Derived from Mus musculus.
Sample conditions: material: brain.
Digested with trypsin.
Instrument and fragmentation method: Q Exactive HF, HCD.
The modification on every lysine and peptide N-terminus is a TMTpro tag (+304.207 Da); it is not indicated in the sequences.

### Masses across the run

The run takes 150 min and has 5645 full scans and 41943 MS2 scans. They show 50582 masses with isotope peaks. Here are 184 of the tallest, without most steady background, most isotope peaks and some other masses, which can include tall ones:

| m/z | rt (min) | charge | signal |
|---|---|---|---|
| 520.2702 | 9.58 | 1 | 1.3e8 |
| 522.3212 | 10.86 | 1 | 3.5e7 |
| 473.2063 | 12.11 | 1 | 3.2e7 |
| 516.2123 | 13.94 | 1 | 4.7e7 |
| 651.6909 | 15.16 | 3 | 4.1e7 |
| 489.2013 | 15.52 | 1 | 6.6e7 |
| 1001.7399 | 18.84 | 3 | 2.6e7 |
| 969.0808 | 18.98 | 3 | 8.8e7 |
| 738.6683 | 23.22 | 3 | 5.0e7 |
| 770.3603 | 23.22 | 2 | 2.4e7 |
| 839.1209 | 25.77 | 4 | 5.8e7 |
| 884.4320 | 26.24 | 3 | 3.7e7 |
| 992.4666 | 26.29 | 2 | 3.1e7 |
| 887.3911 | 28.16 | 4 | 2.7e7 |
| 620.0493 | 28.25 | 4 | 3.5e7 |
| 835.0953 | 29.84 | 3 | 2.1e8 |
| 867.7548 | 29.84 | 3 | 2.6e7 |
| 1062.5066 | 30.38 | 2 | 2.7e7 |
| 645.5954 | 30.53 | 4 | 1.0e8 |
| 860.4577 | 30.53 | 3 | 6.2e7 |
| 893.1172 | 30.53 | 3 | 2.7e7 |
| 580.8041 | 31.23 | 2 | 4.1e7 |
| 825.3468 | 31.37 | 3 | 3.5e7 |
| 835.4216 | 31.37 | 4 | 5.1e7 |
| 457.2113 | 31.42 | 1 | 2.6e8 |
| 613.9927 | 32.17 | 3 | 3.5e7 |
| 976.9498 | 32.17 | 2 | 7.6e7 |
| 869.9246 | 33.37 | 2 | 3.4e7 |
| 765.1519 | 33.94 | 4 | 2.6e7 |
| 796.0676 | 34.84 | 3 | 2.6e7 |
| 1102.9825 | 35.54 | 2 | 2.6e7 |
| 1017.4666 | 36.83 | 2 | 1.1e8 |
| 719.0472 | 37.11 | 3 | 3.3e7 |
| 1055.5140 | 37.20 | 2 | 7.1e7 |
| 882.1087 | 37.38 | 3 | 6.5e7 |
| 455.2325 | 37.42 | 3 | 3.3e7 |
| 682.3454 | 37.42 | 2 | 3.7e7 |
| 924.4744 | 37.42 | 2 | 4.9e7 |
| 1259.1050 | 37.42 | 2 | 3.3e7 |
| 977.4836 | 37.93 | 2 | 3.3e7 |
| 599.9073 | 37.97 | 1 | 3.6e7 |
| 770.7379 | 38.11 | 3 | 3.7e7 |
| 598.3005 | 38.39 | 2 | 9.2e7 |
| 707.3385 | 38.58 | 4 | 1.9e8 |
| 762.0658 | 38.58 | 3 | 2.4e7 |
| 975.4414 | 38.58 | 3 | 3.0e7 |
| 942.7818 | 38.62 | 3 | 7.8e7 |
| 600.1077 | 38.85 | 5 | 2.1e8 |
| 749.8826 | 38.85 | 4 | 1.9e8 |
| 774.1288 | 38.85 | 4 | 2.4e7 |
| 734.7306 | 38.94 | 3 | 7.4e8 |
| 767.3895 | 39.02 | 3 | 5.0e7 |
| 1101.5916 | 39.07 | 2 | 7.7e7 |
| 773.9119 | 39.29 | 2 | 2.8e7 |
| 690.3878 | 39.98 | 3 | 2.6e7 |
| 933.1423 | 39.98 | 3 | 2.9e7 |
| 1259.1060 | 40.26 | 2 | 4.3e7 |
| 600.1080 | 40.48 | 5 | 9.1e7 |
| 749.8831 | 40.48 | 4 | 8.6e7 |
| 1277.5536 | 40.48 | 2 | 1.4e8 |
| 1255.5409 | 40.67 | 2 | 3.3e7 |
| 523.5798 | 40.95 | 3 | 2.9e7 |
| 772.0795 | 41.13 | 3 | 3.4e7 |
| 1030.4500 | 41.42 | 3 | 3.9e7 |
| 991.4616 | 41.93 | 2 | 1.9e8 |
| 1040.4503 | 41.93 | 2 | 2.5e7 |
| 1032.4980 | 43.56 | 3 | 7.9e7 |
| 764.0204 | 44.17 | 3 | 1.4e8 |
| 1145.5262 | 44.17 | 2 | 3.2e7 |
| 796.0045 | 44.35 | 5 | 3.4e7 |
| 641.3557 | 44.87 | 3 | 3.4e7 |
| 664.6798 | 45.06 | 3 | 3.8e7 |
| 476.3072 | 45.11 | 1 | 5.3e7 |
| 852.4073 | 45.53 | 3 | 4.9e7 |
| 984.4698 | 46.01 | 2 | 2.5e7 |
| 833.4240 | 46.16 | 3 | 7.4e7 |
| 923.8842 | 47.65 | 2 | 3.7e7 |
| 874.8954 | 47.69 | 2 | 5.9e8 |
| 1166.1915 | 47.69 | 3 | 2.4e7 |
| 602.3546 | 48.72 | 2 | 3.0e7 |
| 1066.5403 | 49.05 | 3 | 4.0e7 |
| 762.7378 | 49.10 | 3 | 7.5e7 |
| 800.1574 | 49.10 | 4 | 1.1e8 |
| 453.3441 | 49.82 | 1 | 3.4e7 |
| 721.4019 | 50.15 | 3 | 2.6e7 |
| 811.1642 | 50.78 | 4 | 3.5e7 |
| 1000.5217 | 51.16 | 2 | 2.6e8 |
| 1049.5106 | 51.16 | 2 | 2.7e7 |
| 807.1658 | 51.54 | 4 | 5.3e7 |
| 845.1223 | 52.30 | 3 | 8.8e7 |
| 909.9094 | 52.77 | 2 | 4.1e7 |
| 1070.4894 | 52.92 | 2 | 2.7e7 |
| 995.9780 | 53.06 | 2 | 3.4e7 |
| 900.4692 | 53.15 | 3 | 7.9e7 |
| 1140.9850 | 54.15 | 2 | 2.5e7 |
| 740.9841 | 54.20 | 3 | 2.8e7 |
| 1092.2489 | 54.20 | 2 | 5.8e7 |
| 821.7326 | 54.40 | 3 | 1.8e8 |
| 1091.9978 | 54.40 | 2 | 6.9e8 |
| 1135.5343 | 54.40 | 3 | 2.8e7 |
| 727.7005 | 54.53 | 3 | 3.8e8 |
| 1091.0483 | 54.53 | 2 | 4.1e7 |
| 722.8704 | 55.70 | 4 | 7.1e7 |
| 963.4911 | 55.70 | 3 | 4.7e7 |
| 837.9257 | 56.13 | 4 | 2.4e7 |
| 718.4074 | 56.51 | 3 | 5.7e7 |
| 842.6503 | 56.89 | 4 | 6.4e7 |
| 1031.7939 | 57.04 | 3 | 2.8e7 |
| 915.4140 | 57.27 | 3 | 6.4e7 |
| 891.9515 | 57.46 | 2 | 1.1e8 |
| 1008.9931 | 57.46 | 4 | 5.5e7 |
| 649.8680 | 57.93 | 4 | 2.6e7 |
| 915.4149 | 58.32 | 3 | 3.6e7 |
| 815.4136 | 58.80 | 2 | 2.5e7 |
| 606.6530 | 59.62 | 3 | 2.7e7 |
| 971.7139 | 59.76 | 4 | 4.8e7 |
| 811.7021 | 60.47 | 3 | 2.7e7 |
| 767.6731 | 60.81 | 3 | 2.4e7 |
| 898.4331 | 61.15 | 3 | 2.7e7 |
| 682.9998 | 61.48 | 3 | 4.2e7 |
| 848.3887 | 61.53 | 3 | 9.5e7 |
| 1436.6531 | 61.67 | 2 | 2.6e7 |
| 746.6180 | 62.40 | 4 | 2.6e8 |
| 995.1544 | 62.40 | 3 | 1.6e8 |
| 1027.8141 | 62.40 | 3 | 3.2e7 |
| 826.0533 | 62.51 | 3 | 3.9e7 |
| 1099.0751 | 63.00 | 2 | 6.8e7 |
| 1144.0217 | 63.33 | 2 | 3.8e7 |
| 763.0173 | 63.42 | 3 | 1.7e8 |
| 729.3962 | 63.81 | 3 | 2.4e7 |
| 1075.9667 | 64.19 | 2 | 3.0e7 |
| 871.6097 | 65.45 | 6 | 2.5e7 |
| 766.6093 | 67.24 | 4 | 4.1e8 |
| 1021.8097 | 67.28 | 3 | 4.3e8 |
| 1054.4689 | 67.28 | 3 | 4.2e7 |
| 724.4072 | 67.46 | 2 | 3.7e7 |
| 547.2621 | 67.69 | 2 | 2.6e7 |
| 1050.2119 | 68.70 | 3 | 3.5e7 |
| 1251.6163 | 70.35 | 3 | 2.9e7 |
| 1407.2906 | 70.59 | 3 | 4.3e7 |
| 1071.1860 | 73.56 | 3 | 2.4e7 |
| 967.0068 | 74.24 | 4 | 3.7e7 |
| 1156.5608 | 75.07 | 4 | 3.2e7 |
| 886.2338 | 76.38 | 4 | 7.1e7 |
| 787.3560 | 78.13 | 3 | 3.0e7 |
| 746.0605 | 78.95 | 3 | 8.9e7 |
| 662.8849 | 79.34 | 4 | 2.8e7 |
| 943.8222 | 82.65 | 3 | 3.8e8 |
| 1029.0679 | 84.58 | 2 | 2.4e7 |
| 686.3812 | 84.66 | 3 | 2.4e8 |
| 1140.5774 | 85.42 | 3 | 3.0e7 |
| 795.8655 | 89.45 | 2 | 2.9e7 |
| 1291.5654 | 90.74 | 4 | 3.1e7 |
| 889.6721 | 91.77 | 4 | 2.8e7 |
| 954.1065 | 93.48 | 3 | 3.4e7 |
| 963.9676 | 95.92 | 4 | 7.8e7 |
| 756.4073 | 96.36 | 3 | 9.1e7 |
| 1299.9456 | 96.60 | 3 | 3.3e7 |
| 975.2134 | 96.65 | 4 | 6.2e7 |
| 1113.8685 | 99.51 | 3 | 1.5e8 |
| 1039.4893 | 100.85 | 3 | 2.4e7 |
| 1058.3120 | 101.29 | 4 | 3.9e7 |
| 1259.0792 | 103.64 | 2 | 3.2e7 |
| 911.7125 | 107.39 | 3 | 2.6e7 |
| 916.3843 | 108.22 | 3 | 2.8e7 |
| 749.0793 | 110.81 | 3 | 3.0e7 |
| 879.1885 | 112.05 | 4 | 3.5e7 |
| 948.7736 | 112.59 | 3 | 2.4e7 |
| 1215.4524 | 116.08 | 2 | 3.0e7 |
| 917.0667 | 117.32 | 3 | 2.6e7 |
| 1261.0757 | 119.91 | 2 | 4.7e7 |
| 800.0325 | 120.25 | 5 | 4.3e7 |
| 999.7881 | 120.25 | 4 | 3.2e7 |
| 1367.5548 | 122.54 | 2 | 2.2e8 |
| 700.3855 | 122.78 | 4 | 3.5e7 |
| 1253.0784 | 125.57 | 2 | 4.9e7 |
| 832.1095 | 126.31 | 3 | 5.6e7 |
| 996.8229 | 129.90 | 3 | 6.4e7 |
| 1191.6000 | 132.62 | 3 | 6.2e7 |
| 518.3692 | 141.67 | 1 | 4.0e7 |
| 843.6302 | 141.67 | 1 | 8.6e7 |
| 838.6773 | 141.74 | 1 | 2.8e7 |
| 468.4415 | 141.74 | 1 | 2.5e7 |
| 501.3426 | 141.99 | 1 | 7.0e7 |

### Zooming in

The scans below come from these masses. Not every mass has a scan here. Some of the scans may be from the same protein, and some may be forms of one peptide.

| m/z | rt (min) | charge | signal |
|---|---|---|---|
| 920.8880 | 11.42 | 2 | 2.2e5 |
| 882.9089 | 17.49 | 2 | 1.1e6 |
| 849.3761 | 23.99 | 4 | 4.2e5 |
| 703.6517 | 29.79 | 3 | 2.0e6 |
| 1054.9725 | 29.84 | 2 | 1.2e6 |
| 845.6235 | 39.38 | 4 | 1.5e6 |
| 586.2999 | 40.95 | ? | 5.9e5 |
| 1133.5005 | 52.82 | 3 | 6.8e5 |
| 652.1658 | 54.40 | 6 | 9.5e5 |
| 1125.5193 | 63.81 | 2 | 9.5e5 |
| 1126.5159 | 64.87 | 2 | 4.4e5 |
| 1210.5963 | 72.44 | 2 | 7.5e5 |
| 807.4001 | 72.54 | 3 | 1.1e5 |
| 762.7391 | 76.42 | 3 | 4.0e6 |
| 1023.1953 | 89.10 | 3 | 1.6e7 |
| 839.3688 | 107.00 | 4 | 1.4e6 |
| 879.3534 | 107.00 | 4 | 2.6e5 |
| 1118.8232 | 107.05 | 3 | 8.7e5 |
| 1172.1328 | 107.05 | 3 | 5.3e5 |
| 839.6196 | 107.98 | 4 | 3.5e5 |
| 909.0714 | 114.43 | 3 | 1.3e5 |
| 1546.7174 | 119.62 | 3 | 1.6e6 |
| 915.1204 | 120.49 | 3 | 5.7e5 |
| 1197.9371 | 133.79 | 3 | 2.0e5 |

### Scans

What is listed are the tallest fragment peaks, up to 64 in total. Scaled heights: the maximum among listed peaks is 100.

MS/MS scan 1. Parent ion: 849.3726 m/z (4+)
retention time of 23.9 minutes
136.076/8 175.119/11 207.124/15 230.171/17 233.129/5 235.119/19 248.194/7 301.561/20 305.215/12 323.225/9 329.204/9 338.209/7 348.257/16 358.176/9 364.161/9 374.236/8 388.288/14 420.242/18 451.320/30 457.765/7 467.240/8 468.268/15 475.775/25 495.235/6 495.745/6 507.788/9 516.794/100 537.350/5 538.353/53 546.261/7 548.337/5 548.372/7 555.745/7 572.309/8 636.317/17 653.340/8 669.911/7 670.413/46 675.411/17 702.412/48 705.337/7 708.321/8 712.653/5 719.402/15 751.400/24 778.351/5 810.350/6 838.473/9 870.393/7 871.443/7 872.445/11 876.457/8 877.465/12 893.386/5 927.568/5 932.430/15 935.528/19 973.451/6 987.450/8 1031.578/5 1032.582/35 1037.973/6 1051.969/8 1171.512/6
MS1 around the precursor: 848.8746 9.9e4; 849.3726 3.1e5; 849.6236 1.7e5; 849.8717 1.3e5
Putative peptide: DTDS(ph)TGSPDRDGM(ox)PS(ph)PHEPPYHSK, probability 30%; DTDSTGS(ph)PDRDGM(ox)PS(ph)PHEPPYHSK, probability 30%; DTDS(ph)TGS(ph)PDRDGM(ox)PSPHEPPYHSK, probability 15%; DTDST(ph)GSPDRDGM(ox)PS(ph)PHEPPYHSK, probability 10%
These differ only in where the modification sits.
Fragment ions for the leading candidate: 451.320 (y_1), 538.353 (y_2), 675.411 (y_3), 338.209 (y_3++), 838.473 (y_4), 935.528 (y_5), 468.268 (y_5++), 1032.582 (y_6), 516.794 (y_6++), 932.430 (y_13++), 420.242 (b_1), 636.317 (b_3), 329.204 (y_3-H2O++), 507.788 (y_6-H2O++), 572.309 (y_7-H2O++), 705.337 (b_4-H3PO4), 207.124 (internal PH-CO), 235.119 (internal PH), 358.176 (internal PPY), 364.161 (internal PHE), 495.235 (internal PPYH), 136.076 (imm Y), 305.215 (cleaved tag)

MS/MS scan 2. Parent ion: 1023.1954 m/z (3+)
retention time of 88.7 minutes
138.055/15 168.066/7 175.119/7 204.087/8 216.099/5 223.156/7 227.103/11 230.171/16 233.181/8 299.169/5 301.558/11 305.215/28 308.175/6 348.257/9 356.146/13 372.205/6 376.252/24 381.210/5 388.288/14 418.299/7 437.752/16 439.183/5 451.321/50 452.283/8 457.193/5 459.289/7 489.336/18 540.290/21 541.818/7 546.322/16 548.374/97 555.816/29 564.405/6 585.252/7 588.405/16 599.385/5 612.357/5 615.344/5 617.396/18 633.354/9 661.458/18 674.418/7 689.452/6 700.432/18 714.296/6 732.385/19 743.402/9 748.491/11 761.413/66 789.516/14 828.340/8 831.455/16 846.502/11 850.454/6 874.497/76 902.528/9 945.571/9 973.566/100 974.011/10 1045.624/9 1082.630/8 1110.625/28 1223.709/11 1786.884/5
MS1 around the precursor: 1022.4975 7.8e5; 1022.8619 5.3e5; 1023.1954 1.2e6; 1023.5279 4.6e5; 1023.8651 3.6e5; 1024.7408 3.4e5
Putative peptide: not identified

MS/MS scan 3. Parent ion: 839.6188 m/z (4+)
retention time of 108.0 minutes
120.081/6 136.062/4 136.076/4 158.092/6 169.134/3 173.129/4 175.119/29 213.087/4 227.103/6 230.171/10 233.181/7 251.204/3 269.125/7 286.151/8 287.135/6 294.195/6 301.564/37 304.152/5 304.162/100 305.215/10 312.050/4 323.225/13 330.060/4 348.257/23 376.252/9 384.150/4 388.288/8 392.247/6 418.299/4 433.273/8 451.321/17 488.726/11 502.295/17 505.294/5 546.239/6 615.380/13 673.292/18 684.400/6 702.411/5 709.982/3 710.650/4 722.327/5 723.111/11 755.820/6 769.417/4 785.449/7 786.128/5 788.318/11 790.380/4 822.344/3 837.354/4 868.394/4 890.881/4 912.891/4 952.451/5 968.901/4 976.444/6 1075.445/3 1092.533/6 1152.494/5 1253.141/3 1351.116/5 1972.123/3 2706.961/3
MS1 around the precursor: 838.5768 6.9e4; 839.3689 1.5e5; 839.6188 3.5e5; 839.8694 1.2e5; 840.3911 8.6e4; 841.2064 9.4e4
Putative peptide: AGS(ph)ISTLDS(ph)LDFARYSDDGNRETDER via the M+1 peak, probability 25%; AGS(ph)ISTLDSLDFARYS(ph)DDGNRETDER via the M+1 peak, probability 20%; AGS(ph)IST(ph)LDSLDFARYSDDGNRETDER via the M+1 peak, probability 20%; AGS(ph)ISTLDSLDFARY(ph)SDDGNRETDER via the M+1 peak, probability 15%
These differ only in where the modification sits.
Fragment ions for the leading candidate: 175.119 (y_1), 304.162 (y_2), 976.444 (y_8), 488.726 (y_8++), 546.239 (y_9++), 376.252 (b_1), 433.273 (b_2), 158.092 (y_1-NH3), 286.151 (y_2-H2O), 287.135 (y_2-NH3), 502.295 (b_3-H3PO4), 615.380 (b_4-H3PO4), 702.411 (b_5-H3PO4), 348.257 (a_1), 120.081 (imm F), 136.076 (imm Y), 305.215 (cleaved tag)

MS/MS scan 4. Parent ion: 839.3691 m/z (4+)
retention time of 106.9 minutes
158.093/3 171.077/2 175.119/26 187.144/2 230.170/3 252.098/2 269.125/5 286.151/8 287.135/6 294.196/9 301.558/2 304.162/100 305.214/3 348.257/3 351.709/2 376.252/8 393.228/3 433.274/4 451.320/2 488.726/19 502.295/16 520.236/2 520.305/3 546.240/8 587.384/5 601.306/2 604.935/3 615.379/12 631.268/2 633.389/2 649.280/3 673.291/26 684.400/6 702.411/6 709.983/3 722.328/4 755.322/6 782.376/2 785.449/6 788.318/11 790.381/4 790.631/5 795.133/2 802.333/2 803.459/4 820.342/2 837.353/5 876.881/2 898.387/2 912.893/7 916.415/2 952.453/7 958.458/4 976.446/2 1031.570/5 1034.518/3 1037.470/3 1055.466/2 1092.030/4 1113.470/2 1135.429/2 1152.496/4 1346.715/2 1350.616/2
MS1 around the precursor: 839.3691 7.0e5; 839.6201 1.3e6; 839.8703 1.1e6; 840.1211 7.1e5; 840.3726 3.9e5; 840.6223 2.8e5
Putative peptide: AGSIS(ph)TLDSLDFARYS(ph)DDGNRETDER, probability 40%; AGSIS(ph)TLDSLDFARY(ph)SDDGNRETDER, probability 30%; AGS(ph)ISTLDSLDFARY(ph)SDDGNRETDER, probability 10%; AGS(ph)ISTLDSLDFARYS(ph)DDGNRETDER, probability 5%
These differ only in where the modification sits.
Fragment ions for the leading candidate: 175.119 (y_1), 304.162 (y_2), 520.236 (y_4), 649.280 (y_5), 976.446 (y_8), 488.726 (y_8++), 546.240 (y_9++), 376.252 (b_1), 433.274 (b_2), 520.305 (b_3), 633.389 (b_4), 158.093 (y_1-NH3), 286.151 (y_2-H2O), 287.135 (y_2-NH3), 631.268 (y_5-H2O), 502.295 (b_3-H2O), 615.379 (b_4-H2O), 702.411 (b_5-H3PO4), 782.376 (b_5-H2O), 803.459 (b_6-H3PO4), 1031.570 (b_8-H3PO4), 1346.715 (b_11-H3PO4), 348.257 (a_1), 305.214 (cleaved tag)

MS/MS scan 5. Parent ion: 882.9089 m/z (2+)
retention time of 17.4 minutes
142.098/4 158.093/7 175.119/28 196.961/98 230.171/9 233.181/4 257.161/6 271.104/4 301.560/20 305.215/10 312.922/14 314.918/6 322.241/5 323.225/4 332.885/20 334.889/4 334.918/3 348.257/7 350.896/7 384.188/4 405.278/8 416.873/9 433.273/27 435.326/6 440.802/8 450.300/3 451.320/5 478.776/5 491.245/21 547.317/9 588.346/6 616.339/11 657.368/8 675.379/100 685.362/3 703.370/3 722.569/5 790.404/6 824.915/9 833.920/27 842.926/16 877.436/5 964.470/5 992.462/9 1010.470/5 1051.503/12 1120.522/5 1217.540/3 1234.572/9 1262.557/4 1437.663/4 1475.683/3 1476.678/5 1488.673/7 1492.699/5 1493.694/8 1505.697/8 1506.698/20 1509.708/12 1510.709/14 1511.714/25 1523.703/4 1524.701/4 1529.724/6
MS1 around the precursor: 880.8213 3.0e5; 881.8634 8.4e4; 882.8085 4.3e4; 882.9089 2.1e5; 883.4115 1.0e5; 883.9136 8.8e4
Putative peptide: QNS(ph)SSSDSGGSIVR, probability 98%
Fragment ions: 175.119 (y_1), 588.346 (y_6), 675.379 (y_7), 790.404 (y_8), 877.436 (y_9), 964.470 (y_10), 1051.503 (y_11), 433.273 (b_1), 547.317 (b_2), 158.093 (y_1-NH3), 257.161 (y_2-NH3), 657.368 (y_7-H2O), 1120.522 (y_12-H3PO4), 1234.572 (y_13-H3PO4), 616.339 (b_3-H3PO4), 703.370 (b_4-H3PO4), 992.462 (b_7-H3PO4), 405.278 (a_1), 833.920 (prec-H3PO4++), 305.215 (cleaved tag)

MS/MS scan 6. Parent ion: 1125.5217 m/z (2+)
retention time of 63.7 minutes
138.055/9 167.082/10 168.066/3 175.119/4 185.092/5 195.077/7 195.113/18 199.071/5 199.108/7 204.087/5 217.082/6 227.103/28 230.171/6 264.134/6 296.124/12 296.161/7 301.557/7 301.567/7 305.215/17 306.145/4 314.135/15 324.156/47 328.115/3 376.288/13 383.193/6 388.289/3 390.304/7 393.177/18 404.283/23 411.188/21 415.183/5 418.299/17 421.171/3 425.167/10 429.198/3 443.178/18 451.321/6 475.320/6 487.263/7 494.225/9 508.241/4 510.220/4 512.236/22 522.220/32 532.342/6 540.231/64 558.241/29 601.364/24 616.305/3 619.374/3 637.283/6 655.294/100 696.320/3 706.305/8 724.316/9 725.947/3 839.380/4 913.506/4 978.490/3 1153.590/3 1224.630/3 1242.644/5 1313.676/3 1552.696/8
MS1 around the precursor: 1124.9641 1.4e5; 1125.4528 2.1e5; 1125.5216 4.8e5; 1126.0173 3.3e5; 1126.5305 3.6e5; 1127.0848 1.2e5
Putative peptide: LGGSPTNGNS(ph)AAPSPPESEP, probability 50%; LGGSPTNGNSAAPS(ph)PPESEP, probability 25%; LGGSPT(ph)NGNSAAPSPPESEP, probability 10%
These differ only in where the modification sits.
Fragment ions for the leading candidate: 558.241 (y_5), 655.294 (y_6), 839.380 (y_8), 418.299 (b_1), 475.320 (b_2), 532.342 (b_3), 619.374 (b_4), 227.103 (y_2-H2O), 314.135 (y_3-H2O), 443.178 (y_4-H2O), 540.231 (y_5-H2O), 637.283 (y_6-H2O), 724.316 (y_7-H2O), 601.364 (b_4-H2O), 913.506 (b_7-H2O), 1242.644 (b_11-H3PO4), 1313.676 (b_12-H3PO4), 390.304 (a_1), 167.082 (internal SP-H2O), 185.092 (internal SP), 195.113 (internal PP), 199.071 (internal ES-H2O), 199.108 (internal PT), 217.082 (internal ES), 306.145 (internal PPE-H2O), 324.156 (internal PPE), 411.188 (internal SPPE), 508.241 (internal PSPPE), 305.215 (cleaved tag)

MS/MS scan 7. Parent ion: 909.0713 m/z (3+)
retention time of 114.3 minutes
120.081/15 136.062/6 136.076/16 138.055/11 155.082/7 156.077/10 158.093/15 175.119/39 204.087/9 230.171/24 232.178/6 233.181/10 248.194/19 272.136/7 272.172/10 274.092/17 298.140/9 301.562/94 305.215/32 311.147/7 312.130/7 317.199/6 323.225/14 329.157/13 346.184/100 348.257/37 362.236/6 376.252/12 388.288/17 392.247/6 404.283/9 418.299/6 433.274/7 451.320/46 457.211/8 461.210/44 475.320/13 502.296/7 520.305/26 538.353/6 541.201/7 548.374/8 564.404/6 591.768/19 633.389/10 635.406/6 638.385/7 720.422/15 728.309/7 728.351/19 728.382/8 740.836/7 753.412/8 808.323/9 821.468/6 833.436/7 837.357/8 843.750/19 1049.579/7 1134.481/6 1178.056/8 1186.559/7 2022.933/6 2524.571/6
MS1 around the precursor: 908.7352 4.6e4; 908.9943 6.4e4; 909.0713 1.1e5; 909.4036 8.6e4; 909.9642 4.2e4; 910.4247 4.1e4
Putative peptide: AGSISTLDS(ph)LDFARYS(ph)DDGNR via the M+1 peak, probability 98%
Fragment ions: 175.119 (y_1), 346.184 (y_3), 461.210 (y_4), 376.252 (b_1), 433.274 (b_2), 520.305 (b_3), 633.389 (b_4), 720.422 (b_5), 821.468 (b_6), 1049.579 (b_8), 158.093 (y_1-NH3), 272.136 (y_2-NH3), 329.157 (y_3-NH3), 808.323 (y_7-H3PO4), 591.768 (y_10-H3PO4++), 502.296 (b_3-H2O), 348.257 (a_1), 120.081 (imm F), 136.076 (imm Y), 305.215 (cleaved tag)

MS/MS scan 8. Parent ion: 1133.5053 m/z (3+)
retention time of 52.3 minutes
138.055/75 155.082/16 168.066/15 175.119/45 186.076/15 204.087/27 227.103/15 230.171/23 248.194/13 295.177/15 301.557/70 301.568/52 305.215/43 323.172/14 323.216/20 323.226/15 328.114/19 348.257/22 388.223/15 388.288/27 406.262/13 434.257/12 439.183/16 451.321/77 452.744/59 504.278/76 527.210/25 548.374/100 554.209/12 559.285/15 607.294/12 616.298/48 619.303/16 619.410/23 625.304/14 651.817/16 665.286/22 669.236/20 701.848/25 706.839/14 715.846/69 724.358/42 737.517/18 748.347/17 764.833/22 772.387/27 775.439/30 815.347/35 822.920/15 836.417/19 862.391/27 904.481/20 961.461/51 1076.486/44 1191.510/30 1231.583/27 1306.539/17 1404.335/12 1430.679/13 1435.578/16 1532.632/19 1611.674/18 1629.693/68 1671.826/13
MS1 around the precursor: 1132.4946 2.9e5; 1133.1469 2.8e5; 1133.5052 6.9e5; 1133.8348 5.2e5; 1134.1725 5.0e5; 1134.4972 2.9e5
Putative peptide: TSRGS(ph)EPDDAQLQPPEDDDVNEDTVER, probability 70%; TS(ph)RGSEPDDAQLQPPEDDDVNEDTVER, probability 25%
These differ only in where the modification sits.
Fragment ions for the leading candidate: 175.119 (y_1), 504.278 (y_4), 619.303 (y_5), 748.347 (y_6), 862.391 (y_7), 961.461 (y_8), 1076.486 (y_9), 1191.510 (y_10), 1306.539 (y_11), 1435.578 (y_12), 1532.632 (y_13), 1629.693 (y_14), 815.347 (y_14++), 406.262 (b_1), 665.286 (b_9++), 764.833 (b_11++), 1611.674 (y_14-H2O), 775.439 (b_5-H3PO4), 388.223 (b_5-H3PO4++), 904.481 (b_6-H3PO4), 452.744 (b_6-H3PO4++), 1231.583 (b_9-H3PO4), 616.298 (b_9-H3PO4++), 651.817 (b_10-H3PO4++), 1430.679 (b_11-H3PO4), 715.846 (b_11-H3PO4++), 772.387 (b_12-H3PO4++), 1671.826 (b_13-H3PO4), 836.417 (b_13-H3PO4++), 227.103 (internal EP), 323.172 (internal QPP), 328.114 (internal PDD), 439.183 (internal PPED), 527.210 (internal PDDAQ), 554.209 (internal PPEDD), 669.236 (internal PPEDDD), 305.215 (cleaved tag)

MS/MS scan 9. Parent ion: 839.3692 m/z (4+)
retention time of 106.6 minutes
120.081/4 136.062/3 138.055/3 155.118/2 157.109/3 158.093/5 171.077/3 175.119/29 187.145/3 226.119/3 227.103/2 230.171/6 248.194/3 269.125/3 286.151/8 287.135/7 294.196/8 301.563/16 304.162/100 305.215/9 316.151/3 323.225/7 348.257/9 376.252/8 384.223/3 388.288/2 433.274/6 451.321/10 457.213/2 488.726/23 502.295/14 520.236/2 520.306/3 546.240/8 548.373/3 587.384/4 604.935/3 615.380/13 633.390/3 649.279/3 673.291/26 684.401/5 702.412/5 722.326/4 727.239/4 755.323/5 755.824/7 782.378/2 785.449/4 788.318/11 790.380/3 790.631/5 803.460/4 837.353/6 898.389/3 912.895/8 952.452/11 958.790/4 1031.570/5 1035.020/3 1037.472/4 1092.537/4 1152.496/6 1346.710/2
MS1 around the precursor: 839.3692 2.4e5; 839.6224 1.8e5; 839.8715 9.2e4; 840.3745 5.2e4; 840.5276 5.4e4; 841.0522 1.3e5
Putative peptide: AGSIS(ph)TLDSLDFARYS(ph)DDGNRETDER, probability 45%; AGSIS(ph)TLDSLDFARY(ph)SDDGNRETDER, probability 25%; AGSIS(ph)TLDS(ph)LDFARYSDDGNRETDER, probability 5%; AGS(ph)ISTLDSLDFARYS(ph)DDGNRETDER, probability 5%
These differ only in where the modification sits.
Fragment ions for the leading candidate: 175.119 (y_1), 304.162 (y_2), 520.236 (y_4), 649.279 (y_5), 488.726 (y_8++), 546.240 (y_9++), 376.252 (b_1), 433.274 (b_2), 520.306 (b_3), 633.390 (b_4), 157.109 (y_1-H2O), 158.093 (y_1-NH3), 286.151 (y_2-H2O), 287.135 (y_2-NH3), 502.295 (b_3-H2O), 615.380 (b_4-H2O), 702.412 (b_5-H3PO4), 782.378 (b_5-H2O), 803.460 (b_6-H3PO4), 1031.570 (b_8-H3PO4), 1346.710 (b_11-H3PO4), 348.257 (a_1), 316.151 (internal LDS), 457.213 (internal GNRE), 120.081 (imm F), 305.215 (cleaved tag)

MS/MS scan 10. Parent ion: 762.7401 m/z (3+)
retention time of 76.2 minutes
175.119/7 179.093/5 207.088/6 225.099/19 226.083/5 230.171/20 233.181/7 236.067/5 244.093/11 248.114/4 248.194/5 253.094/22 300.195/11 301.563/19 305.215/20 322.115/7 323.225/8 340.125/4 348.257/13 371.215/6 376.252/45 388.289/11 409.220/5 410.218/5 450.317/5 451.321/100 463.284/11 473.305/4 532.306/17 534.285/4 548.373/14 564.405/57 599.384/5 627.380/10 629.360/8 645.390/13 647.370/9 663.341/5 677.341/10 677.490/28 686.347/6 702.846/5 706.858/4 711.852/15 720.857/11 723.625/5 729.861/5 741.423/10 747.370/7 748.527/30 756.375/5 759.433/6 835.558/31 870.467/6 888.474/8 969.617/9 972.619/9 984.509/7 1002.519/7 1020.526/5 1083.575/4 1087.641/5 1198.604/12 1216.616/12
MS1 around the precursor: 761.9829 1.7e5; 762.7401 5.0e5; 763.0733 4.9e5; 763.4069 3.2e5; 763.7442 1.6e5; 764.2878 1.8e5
Putative peptide: ASS(ph)LNENVDHSALLK, probability 98%
Fragment ions: 451.321 (y_1), 564.405 (y_2), 677.490 (y_3), 748.527 (y_4), 835.558 (y_5), 972.619 (y_6), 1087.641 (y_7), 376.252 (b_1), 463.284 (b_2), 532.306 (b_3-H3PO4), 645.390 (b_4-H3PO4), 759.433 (b_5-H3PO4), 888.474 (b_6-H3PO4), 1002.519 (b_7-H3PO4), 1216.616 (b_9-H3PO4), 677.341 (b_10-H3PO4++), 720.857 (b_11-H3PO4++), 756.375 (b_12-H3PO4++), 348.257 (a_1), 207.088 (internal HS-H2O), 225.099 (internal HS), 226.083 (internal NE-H2O), 244.093 (internal NE), 253.094 (internal DH), 322.115 (internal DHS-H2O), 340.125 (internal DHS), 409.220 (internal HSAL), 305.215 (cleaved tag)

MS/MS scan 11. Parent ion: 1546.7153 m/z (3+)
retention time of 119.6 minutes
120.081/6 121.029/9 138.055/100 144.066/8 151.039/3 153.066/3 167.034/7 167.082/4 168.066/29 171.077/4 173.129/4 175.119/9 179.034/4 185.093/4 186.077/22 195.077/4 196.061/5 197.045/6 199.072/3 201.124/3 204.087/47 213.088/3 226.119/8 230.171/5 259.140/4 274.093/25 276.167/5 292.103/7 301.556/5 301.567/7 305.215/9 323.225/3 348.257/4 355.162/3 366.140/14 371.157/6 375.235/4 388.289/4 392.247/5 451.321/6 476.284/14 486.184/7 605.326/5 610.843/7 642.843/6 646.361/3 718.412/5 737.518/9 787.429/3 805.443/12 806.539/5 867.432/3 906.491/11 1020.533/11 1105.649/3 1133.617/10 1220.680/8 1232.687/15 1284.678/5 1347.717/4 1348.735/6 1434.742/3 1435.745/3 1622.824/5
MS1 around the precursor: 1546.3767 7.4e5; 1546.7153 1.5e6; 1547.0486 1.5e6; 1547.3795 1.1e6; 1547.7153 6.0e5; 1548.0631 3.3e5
Putative peptide: KS(ph)M(ox)SEDAGPQESNPSADDFTSESTSDVLNTSLETVTR via the M+1 peak, probability 65%; KSM(ox)S(ph)EDAGPQESNPSADDFTSESTSDVLNTSLETVTR via the M+1 peak, probability 20%
These differ only in where the modification sits.
Fragment ions for the leading candidate: 175.119 (y_1), 276.167 (y_2), 375.235 (y_3), 476.284 (y_4), 605.326 (y_5), 718.412 (y_6), 805.443 (y_7), 906.491 (y_8), 1020.533 (y_9), 1133.617 (y_10), 1232.687 (y_11), 1347.717 (y_12), 1434.742 (y_13), 1622.824 (y_15), 737.518 (b_1), 259.140 (y_2-NH3), 787.429 (y_7-H2O), 867.432 (y_16-H2O++), 806.539 (b_2-H3PO4), 1284.678 (b_6-H3PO4), 642.843 (b_6-H3PO4++), 226.119 (internal AGP), 355.162 (internal PQE), 371.157 (internal PSAD), 486.184 (internal PSADD), 120.081 (imm F), 305.215 (cleaved tag), 1435.745 (y_13 M+1)

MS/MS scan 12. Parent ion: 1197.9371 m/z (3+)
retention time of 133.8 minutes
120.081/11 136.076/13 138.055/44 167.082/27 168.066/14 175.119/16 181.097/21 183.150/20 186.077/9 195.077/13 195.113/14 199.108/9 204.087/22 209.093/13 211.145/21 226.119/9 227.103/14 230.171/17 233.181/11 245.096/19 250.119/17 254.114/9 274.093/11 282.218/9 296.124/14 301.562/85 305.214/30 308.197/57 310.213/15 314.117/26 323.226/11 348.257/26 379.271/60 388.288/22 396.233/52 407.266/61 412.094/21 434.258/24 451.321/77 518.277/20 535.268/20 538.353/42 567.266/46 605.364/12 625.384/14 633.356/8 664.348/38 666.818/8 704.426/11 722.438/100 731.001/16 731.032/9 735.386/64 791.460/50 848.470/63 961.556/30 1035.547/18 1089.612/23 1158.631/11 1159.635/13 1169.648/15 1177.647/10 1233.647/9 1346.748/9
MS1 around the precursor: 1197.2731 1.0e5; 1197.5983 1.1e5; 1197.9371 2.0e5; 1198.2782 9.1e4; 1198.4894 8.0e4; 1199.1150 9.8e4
Putative peptide: not identified

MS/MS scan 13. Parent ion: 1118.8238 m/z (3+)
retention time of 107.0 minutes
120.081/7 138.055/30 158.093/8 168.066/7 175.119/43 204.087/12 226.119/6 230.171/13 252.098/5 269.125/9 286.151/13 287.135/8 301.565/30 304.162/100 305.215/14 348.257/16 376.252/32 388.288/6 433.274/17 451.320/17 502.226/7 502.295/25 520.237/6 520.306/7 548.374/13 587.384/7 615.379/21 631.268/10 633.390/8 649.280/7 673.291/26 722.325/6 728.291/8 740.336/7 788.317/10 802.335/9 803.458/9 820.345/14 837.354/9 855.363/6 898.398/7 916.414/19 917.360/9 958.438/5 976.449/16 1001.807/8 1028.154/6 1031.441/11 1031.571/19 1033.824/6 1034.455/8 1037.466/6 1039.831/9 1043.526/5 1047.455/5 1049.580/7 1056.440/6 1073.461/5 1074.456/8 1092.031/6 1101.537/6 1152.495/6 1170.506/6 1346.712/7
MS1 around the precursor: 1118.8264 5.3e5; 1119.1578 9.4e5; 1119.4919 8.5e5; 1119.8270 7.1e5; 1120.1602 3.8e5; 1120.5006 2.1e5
Putative peptide: AGSIS(ph)TLDSLDFARYS(ph)DDGNRETDER, probability 20%; AGSIS(ph)TLDSLDFARY(ph)SDDGNRETDER, probability 20%; AGSISTLDS(ph)LDFARYS(ph)DDGNRETDER, probability 15%; AGSISTLDS(ph)LDFARY(ph)SDDGNRETDER, probability 10%
These differ only in where the modification sits.
Fragment ions for the leading candidate: 175.119 (y_1), 304.162 (y_2), 520.237 (y_4), 649.280 (y_5), 976.449 (y_8), 376.252 (b_1), 433.274 (b_2), 520.306 (b_3), 633.390 (b_4), 158.093 (y_1-NH3), 286.151 (y_2-H2O), 287.135 (y_2-NH3), 502.226 (y_4-H2O), 631.268 (y_5-H2O), 958.438 (y_8-H2O), 1073.461 (y_9-H2O), 1074.456 (y_9-NH3), 502.295 (b_3-H2O), 615.379 (b_4-H2O), 803.458 (b_6-H3PO4), 1031.571 (b_8-H3PO4), 1346.712 (b_11-H3PO4), 348.257 (a_1), 120.081 (imm F), 305.215 (cleaved tag)

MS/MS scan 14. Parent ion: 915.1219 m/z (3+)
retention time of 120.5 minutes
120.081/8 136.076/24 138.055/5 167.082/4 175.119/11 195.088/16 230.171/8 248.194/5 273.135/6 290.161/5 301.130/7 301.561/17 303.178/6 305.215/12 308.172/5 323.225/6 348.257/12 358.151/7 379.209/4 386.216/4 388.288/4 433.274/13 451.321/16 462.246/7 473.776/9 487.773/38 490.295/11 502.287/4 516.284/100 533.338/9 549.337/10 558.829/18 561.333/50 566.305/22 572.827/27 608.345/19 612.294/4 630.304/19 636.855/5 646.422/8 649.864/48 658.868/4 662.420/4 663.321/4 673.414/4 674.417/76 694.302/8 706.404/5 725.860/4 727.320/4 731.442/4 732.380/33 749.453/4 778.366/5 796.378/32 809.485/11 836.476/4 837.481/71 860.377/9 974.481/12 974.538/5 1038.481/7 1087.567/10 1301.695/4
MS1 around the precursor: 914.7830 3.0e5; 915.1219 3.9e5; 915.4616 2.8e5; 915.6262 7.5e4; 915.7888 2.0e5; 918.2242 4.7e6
Putative peptide: unassigned

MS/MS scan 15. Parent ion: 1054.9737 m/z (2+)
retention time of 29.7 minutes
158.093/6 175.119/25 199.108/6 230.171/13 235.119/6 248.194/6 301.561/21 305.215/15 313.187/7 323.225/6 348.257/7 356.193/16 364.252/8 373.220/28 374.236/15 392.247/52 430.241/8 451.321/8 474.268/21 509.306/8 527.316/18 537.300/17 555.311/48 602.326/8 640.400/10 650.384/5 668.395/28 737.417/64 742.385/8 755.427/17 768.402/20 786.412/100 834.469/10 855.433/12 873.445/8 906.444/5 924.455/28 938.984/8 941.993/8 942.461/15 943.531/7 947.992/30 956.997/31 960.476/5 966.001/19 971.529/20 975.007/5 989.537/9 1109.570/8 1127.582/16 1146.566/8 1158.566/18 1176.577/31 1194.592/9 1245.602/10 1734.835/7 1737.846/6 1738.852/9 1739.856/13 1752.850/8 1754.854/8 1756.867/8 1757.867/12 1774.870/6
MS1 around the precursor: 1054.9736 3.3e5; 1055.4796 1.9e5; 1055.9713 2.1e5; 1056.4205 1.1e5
Putative peptide: SYIS(ph)PHSS(ph)PSQTPTR, probability 80%; SYIS(ph)PHS(ph)SPSQTPTR, probability 10%; SYISPHS(ph)S(ph)PSQTPTR, probability 5%
These differ only in where the modification sits.
Fragment ions for the leading candidate: 175.119 (y_1), 373.220 (y_3), 474.268 (y_4), 602.326 (y_5), 786.412 (y_7), 392.247 (b_1), 555.311 (b_2), 668.395 (b_3), 158.093 (y_1-NH3), 356.193 (y_3-NH3), 768.402 (y_7-H2O), 855.433 (y_8-H3PO4), 942.461 (y_9-H3PO4), 1176.577 (y_11-H3PO4), 537.300 (b_2-H2O), 650.384 (b_3-H2O), 737.417 (b_4-H3PO4), 834.469 (b_5-H3PO4), 971.529 (b_6-H3PO4), 364.252 (a_1), 527.316 (a_2), 640.400 (a_3), 199.108 (internal TP), 235.119 (internal PH), 305.215 (cleaved tag)

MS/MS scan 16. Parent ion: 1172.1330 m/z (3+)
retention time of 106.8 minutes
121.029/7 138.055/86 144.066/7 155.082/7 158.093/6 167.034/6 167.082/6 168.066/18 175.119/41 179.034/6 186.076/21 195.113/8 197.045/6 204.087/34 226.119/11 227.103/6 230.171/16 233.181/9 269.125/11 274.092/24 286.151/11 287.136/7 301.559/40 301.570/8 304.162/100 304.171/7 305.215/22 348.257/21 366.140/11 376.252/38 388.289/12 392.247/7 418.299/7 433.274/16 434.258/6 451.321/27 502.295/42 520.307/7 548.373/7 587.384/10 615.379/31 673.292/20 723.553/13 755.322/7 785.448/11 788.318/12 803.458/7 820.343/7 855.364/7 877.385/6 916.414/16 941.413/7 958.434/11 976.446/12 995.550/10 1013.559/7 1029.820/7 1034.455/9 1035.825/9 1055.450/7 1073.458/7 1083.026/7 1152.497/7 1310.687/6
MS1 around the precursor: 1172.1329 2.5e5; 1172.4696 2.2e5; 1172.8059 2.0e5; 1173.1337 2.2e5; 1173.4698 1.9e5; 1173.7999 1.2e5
Putative peptide: AGS(ph)ISTLDS(ph)LDFARY(ph)S(ph)DDGNRETDER, probability 15%; AGS(ph)ISTLDS(ph)LDFARYS(ph)DDGNRET(ph)DER, probability 15%; AGS(ph)ISTLDS(ph)LDFARY(ph)SDDGNRET(ph)DER, probability 5%; AGSIS(ph)TLDS(ph)LDFARY(ph)S(ph)DDGNRETDER, probability 5%
These differ only in where the modification sits.
Fragment ions for the leading candidate: 175.119 (y_1), 304.162 (y_2), 976.446 (y_8), 376.252 (b_1), 433.274 (b_2), 158.093 (y_1-NH3), 286.151 (y_2-H2O), 287.136 (y_2-NH3), 958.434 (y_8-H2O), 1073.458 (y_9-H2O), 502.295 (b_3-H3PO4), 615.379 (b_4-H3PO4), 803.458 (b_6-H3PO4), 348.257 (a_1), 305.215 (cleaved tag)

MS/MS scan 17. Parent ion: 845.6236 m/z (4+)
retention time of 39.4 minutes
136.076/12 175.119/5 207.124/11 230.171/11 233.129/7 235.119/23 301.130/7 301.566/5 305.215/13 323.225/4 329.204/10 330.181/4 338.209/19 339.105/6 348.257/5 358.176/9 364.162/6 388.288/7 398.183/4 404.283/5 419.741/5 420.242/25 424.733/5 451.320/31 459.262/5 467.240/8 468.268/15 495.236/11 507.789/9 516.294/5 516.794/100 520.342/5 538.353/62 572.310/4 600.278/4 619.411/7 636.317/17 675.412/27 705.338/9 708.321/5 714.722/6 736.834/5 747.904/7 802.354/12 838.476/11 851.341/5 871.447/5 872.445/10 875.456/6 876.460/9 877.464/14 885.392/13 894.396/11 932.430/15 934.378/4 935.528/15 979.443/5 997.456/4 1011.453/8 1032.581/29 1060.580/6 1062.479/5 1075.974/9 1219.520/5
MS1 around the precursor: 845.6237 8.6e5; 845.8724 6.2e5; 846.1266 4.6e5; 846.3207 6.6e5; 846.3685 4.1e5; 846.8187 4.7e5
Putative peptide: DTDS(ph)TGS(ph)PDRDGMPSPHEPPYHSK via the M+1 peak, probability 50%; DTDST(ph)GS(ph)PDRDGMPSPHEPPYHSK via the M+1 peak, probability 15%; DTDS(ph)T(ph)GSPDRDGMPSPHEPPYHSK via the M+1 peak, probability 10%; DTDS(ph)TGSPDRDGMPS(ph)PHEPPYHSK via the M+1 peak, probability 5%
These differ only in where the modification sits.
Fragment ions for the leading candidate: 451.320 (y_1), 538.353 (y_2), 675.412 (y_3), 338.209 (y_3++), 838.476 (y_4), 419.741 (y_4++), 935.528 (y_5), 468.268 (y_5++), 1032.581 (y_6), 516.794 (y_6++), 420.242 (b_1), 636.317 (b_3), 520.342 (y_2-H2O), 329.204 (y_3-H2O++), 459.262 (y_5-H2O++), 507.789 (y_6-H2O++), 572.310 (y_7-H2O++), 705.338 (b_4-H3PO4), 851.341 (b_13-H3PO4++), 207.124 (internal PH-CO), 235.119 (internal PH), 301.130 (internal YH), 358.176 (internal PPY), 364.162 (internal PHE), 398.183 (internal PYH), 495.236 (internal PPYH), 136.076 (imm Y), 305.215 (cleaved tag)

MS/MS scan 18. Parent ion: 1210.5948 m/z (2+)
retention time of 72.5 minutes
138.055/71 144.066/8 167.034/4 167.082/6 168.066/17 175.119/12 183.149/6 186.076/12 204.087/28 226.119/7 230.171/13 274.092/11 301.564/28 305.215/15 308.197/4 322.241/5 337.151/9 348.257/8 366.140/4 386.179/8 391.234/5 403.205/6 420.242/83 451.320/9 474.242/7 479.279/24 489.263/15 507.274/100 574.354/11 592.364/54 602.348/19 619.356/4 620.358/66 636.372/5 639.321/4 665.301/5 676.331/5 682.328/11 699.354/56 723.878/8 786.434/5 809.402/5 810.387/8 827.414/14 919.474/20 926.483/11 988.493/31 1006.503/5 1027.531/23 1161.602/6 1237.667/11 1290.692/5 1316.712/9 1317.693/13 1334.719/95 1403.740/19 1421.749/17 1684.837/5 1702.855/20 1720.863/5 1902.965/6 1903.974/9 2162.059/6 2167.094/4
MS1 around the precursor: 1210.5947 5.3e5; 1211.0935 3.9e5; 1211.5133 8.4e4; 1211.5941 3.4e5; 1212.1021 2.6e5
Putative peptide: DSLPSDS(ph)PPITVQPQANNR, probability 98%
Fragment ions: 175.119 (y_1), 403.205 (y_3), 474.242 (y_4), 699.354 (y_6), 827.414 (y_7), 926.483 (y_8), 1027.531 (y_9), 1237.667 (y_11), 1334.719 (y_12), 420.242 (b_1), 507.274 (b_2), 620.358 (b_3), 919.474 (b_6), 386.179 (y_3-NH3), 682.328 (y_6-NH3), 810.387 (y_7-NH3), 1316.712 (y_12-H2O), 1317.693 (y_12-NH3), 1403.740 (y_13-H3PO4), 1702.855 (y_16-H3PO4), 1902.965 (y_18-H3PO4), 489.263 (b_2-H2O), 602.348 (b_3-H2O), 786.434 (b_5-H2O), 988.493 (b_7-H3PO4), 479.279 (a_2), 592.364 (a_3), 1161.602 (prec-H3PO4++), 226.119 (internal QP), 308.197 (internal PPI), 636.372 (internal PPITVQ), 305.215 (cleaved tag), 1903.974 (y_18-H3PO4 M+1)

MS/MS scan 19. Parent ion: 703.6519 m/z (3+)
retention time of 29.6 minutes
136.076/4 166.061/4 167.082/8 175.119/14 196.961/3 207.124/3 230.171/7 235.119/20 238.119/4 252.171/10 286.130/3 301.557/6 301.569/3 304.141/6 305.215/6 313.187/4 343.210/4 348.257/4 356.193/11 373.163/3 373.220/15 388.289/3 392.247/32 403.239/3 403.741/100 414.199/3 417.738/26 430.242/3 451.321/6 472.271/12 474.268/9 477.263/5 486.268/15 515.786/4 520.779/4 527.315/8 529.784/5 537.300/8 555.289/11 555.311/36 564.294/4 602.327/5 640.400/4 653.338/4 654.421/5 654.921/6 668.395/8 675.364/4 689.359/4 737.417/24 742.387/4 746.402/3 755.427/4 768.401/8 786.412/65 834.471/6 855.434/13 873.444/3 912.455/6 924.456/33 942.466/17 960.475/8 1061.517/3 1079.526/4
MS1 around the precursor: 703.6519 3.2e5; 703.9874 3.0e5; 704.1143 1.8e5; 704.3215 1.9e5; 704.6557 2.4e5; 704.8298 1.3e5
Putative peptide: SYIS(ph)PHSS(ph)PSQTPTR, probability 95%
Fragment ions: 175.119 (y_1), 373.220 (y_3), 474.268 (y_4), 602.327 (y_5), 689.359 (y_6), 786.412 (y_7), 392.247 (b_1), 555.311 (b_2), 668.395 (b_3), 356.193 (y_3-NH3), 768.401 (y_7-H2O), 855.434 (y_8-H3PO4), 942.466 (y_9-H3PO4), 1079.526 (y_10-H3PO4), 537.300 (b_2-H2O), 737.417 (b_4-H3PO4), 834.471 (b_5-H3PO4), 486.268 (b_6-H3PO4++), 529.784 (b_7-H3PO4++), 527.315 (a_2), 640.400 (a_3), 207.124 (internal PH-CO), 235.119 (internal PH), 414.199 (internal PSQT), 136.076 (imm Y), 305.215 (cleaved tag)

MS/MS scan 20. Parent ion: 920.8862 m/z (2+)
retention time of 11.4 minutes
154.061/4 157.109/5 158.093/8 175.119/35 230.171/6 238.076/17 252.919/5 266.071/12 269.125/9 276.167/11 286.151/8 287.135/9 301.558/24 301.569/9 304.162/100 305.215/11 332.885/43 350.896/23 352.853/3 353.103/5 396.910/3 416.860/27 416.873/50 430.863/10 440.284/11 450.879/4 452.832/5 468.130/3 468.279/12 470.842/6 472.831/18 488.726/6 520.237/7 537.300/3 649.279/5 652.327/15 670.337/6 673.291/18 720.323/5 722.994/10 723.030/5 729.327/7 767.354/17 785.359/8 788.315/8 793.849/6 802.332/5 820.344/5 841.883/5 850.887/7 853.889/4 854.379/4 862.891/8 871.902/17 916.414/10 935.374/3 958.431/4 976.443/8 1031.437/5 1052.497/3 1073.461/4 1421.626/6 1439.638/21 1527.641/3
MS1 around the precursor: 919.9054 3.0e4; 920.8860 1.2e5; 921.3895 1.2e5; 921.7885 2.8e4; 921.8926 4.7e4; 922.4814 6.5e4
Putative peptide: YS(ph)DDGNRETDER, probability 99%
Fragment ions: 175.119 (y_1), 304.162 (y_2), 520.237 (y_4), 649.279 (y_5), 976.443 (y_8), 488.726 (y_8++), 468.279 (b_1), 157.109 (y_1-H2O), 158.093 (y_1-NH3), 286.151 (y_2-H2O), 287.135 (y_2-NH3), 958.431 (y_8-H2O), 1073.461 (y_9-H2O), 537.300 (b_2-H3PO4), 652.327 (b_3-H3PO4), 767.354 (b_4-H3PO4), 1439.638 (b_10-H3PO4), 720.323 (b_10-H3PO4++), 440.284 (a_1), 871.902 (prec-H3PO4++), 305.215 (cleaved tag)

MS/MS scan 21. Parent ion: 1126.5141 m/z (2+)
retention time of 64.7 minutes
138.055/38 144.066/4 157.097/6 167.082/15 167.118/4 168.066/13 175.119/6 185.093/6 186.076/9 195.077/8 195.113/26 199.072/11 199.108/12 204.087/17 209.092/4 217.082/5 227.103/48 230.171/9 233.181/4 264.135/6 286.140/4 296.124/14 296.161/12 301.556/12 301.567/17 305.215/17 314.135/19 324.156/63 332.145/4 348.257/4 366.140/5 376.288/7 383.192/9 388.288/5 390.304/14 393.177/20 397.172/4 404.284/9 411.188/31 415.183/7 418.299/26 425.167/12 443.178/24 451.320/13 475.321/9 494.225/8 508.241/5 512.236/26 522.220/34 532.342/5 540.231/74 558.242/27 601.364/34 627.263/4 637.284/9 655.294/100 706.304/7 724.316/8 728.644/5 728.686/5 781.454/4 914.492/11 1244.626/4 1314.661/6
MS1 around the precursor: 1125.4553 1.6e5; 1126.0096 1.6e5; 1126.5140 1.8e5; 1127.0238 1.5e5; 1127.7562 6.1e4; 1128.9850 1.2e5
Putative peptide: LGGSPTNGNSAAPS(ph)PPESEP via the M+2 peak, probability 50%; LGGSPT(ph)N(deam)GNSAAPSPPESEP via the M+1 peak, probability 25%
Fragment ions for the leading candidate: 332.145 (y_3), 558.242 (y_5), 655.294 (y_6), 418.299 (b_1), 475.321 (b_2), 532.342 (b_3), 227.103 (y_2-H2O), 314.135 (y_3-H2O), 443.178 (y_4-H2O), 540.231 (y_5-H2O), 637.284 (y_6-H2O), 724.316 (y_7-H3PO4), 601.364 (b_4-H2O), 914.492 (b_7-NH3), 1314.661 (b_12-NH3), 390.304 (a_1), 157.097 (internal SP-CO), 167.082 (internal SP-H2O), 167.118 (internal PP-CO), 185.093 (internal SP), 195.113 (internal PP), 199.072 (internal ES-H2O), 199.108 (internal PT), 217.082 (internal ES), 286.140 (internal SPT), 324.156 (internal PPE), 411.188 (internal PPES), 305.215 (cleaved tag)

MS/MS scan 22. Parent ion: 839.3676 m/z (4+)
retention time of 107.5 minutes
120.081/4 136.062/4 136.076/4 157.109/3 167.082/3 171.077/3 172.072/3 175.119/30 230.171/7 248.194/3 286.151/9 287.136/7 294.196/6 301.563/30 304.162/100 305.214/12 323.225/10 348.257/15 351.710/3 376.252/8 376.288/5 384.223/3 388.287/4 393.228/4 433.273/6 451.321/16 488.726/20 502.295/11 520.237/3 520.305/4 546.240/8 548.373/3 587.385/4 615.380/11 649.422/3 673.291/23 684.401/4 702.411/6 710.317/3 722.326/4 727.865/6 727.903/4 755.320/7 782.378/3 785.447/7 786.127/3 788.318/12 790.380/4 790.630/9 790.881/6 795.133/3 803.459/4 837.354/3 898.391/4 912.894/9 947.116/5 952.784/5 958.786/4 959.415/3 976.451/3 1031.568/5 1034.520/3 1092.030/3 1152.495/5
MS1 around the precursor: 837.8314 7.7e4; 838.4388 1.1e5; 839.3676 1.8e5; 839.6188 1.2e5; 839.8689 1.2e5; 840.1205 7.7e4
Putative peptide: AGS(ph)ISTLDSLDFARYS(ph)DDGNRETDER, probability 25%; AGS(ph)ISTLDS(ph)LDFARYSDDGNRETDER, probability 20%; AGS(ph)ISTLDSLDFARY(ph)SDDGNRETDER, probability 15%; AGSIS(ph)TLDSLDFARYS(ph)DDGNRETDER, probability 10%
These differ only in where the modification sits.
Fragment ions for the leading candidate: 175.119 (y_1), 304.162 (y_2), 520.237 (y_4), 976.451 (y_8), 488.726 (y_8++), 546.240 (y_9++), 376.252 (b_1), 433.273 (b_2), 157.109 (y_1-H2O), 286.151 (y_2-H2O), 287.136 (y_2-NH3), 959.415 (y_8-NH3), 502.295 (b_3-H3PO4), 615.380 (b_4-H3PO4), 702.411 (b_5-H3PO4), 782.378 (b_5-H2O), 803.459 (b_6-H3PO4), 1031.568 (b_8-H3PO4), 348.257 (a_1), 172.072 (internal GN), 120.081 (imm F), 136.076 (imm Y), 305.214 (cleaved tag)

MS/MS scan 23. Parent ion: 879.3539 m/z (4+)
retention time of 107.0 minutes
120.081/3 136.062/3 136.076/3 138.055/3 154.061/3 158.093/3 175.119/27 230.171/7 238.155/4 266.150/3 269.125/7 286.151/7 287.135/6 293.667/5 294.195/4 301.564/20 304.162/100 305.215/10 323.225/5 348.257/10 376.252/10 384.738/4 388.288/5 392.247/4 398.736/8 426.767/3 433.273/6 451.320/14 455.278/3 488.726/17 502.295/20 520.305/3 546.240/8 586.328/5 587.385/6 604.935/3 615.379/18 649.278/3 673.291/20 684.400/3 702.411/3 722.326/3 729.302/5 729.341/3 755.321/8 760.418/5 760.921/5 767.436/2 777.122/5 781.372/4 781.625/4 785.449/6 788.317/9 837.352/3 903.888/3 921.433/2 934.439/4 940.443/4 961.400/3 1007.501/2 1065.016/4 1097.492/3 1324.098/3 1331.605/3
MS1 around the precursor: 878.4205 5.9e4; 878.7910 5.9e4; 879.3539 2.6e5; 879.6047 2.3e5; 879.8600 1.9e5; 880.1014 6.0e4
Putative peptide: AGS(ph)IST(ph)LDS(ph)LDFARYS(ph)DDGNRETDER, probability 15%; AGSIS(ph)T(ph)LDS(ph)LDFARYS(ph)DDGNRETDER, probability 10%; AGS(ph)IST(ph)LDSLDFARY(ph)S(ph)DDGNRETDER, probability 10%; AGS(ph)ISTLDS(ph)LDFARY(ph)S(ph)DDGNRETDER, probability 10%
These differ only in where the modification sits.
Fragment ions for the leading candidate: 175.119 (y_1), 304.162 (y_2), 649.278 (y_5), 488.726 (y_8++), 546.240 (y_9++), 376.252 (b_1), 433.273 (b_2), 158.093 (y_1-NH3), 286.151 (y_2-H2O), 287.135 (y_2-NH3), 502.295 (b_3-H3PO4), 615.379 (b_4-H3PO4), 702.411 (b_5-H3PO4), 348.257 (a_1), 120.081 (imm F), 136.076 (imm Y), 305.215 (cleaved tag)

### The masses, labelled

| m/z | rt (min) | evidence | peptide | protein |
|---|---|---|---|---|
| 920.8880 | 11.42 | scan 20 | YS(ph)DDGNRETDER | Relch |
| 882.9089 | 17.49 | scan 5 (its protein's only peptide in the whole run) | QNS(ph)SSSDSGGSIVR | Eps8 (rests on one peptide) |
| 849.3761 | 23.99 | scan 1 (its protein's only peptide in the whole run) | DTDS(ph)TGSPDRDGM(ox)PS(ph)PHEPPYHSK (only a guess) | Sgip1, if the peptide is right (rests on one peptide) |
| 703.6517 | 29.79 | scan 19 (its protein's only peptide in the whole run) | SYIS(ph)PHSS(ph)PSQTPTR | Atg2b (rests on one peptide) |
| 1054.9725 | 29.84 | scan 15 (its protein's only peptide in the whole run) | SYIS(ph)PHSS(ph)PSQTPTR (site uncertain) | Atg2b (rests on one peptide) |
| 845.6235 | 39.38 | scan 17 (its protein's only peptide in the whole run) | DTDS(ph)TGS(ph)PDRDGMPSPHEPPYHSK via the M+1 peak (uncertain) | Sgip1, if the peptide is right (rests on one peptide) |
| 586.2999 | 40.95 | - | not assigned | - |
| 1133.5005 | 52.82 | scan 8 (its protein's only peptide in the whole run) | TSRGS(ph)EPDDAQLQPPEDDDVNEDTVER (site uncertain) | Rell2 (rests on one peptide) |
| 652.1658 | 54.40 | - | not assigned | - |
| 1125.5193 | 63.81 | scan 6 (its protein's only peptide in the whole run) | LGGSPTNGNS(ph)AAPSPPESEP (site uncertain) | Nudt10 (rests on one peptide) |
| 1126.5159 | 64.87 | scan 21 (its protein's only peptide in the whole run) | LGGSPTNGNSAAPS(ph)PPESEP via the M+2 peak (uncertain) | Nudt10, if the peptide is right (rests on one peptide) |
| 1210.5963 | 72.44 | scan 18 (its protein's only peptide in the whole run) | DSLPSDS(ph)PPITVQPQANNR | Avl9 (rests on one peptide) |
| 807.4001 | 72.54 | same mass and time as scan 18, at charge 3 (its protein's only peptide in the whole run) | DSLPSDS(ph)PPITVQPQANNR | Avl9 (rests on one peptide) |
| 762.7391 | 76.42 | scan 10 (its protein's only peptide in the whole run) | ASS(ph)LNENVDHSALLK | Ppp1r9b (rests on one peptide) |
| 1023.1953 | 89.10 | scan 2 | not assigned | - |
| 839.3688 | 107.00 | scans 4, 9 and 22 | AGSIS(ph)TLDSLDFARYS(ph)DDGNRETDER (site uncertain) | Relch |
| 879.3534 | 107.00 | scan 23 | AGS(ph)IST(ph)LDS(ph)LDFARYS(ph)DDGNRETDER (only a guess) | Relch, if the peptide is right |
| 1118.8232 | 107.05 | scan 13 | AGSIS(ph)TLDSLDFARYS(ph)DDGNRETDER (only a guess) | Relch, if the peptide is right |
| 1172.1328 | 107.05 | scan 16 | AGS(ph)ISTLDS(ph)LDFARY(ph)S(ph)DDGNRETDER (only a guess) | Relch, if the peptide is right |
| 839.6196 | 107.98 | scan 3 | AGS(ph)ISTLDS(ph)LDFARYSDDGNRETDER via the M+1 peak (site uncertain) | Relch |
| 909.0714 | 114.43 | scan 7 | AGSISTLDS(ph)LDFARYS(ph)DDGNR via the M+1 peak | Relch |
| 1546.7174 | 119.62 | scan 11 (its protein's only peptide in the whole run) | KS(ph)M(ox)SEDAGPQESNPSADDFTSESTSDVLNTSLETVTR via the M+1 peak (site uncertain) | Avl9 (rests on one peptide) |
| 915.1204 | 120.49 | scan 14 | not assigned | - |
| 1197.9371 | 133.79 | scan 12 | not assigned | - |

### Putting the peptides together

- Scans 3, 4, 7, 9 and 20: 3 peptides of RAB11-binding protein RELCH (Relch, Q148V7). These scans cover residues 178-203 of its 1216 residues. Scans 13, 16, 22 and 23 may belong here too.
- Scans 11 and 18: 2 peptides of Late secretory pathway protein AVL9 homolog (Avl9, Q80U56). These scans cover residues 243-279 and 362-380 of its 649 residues.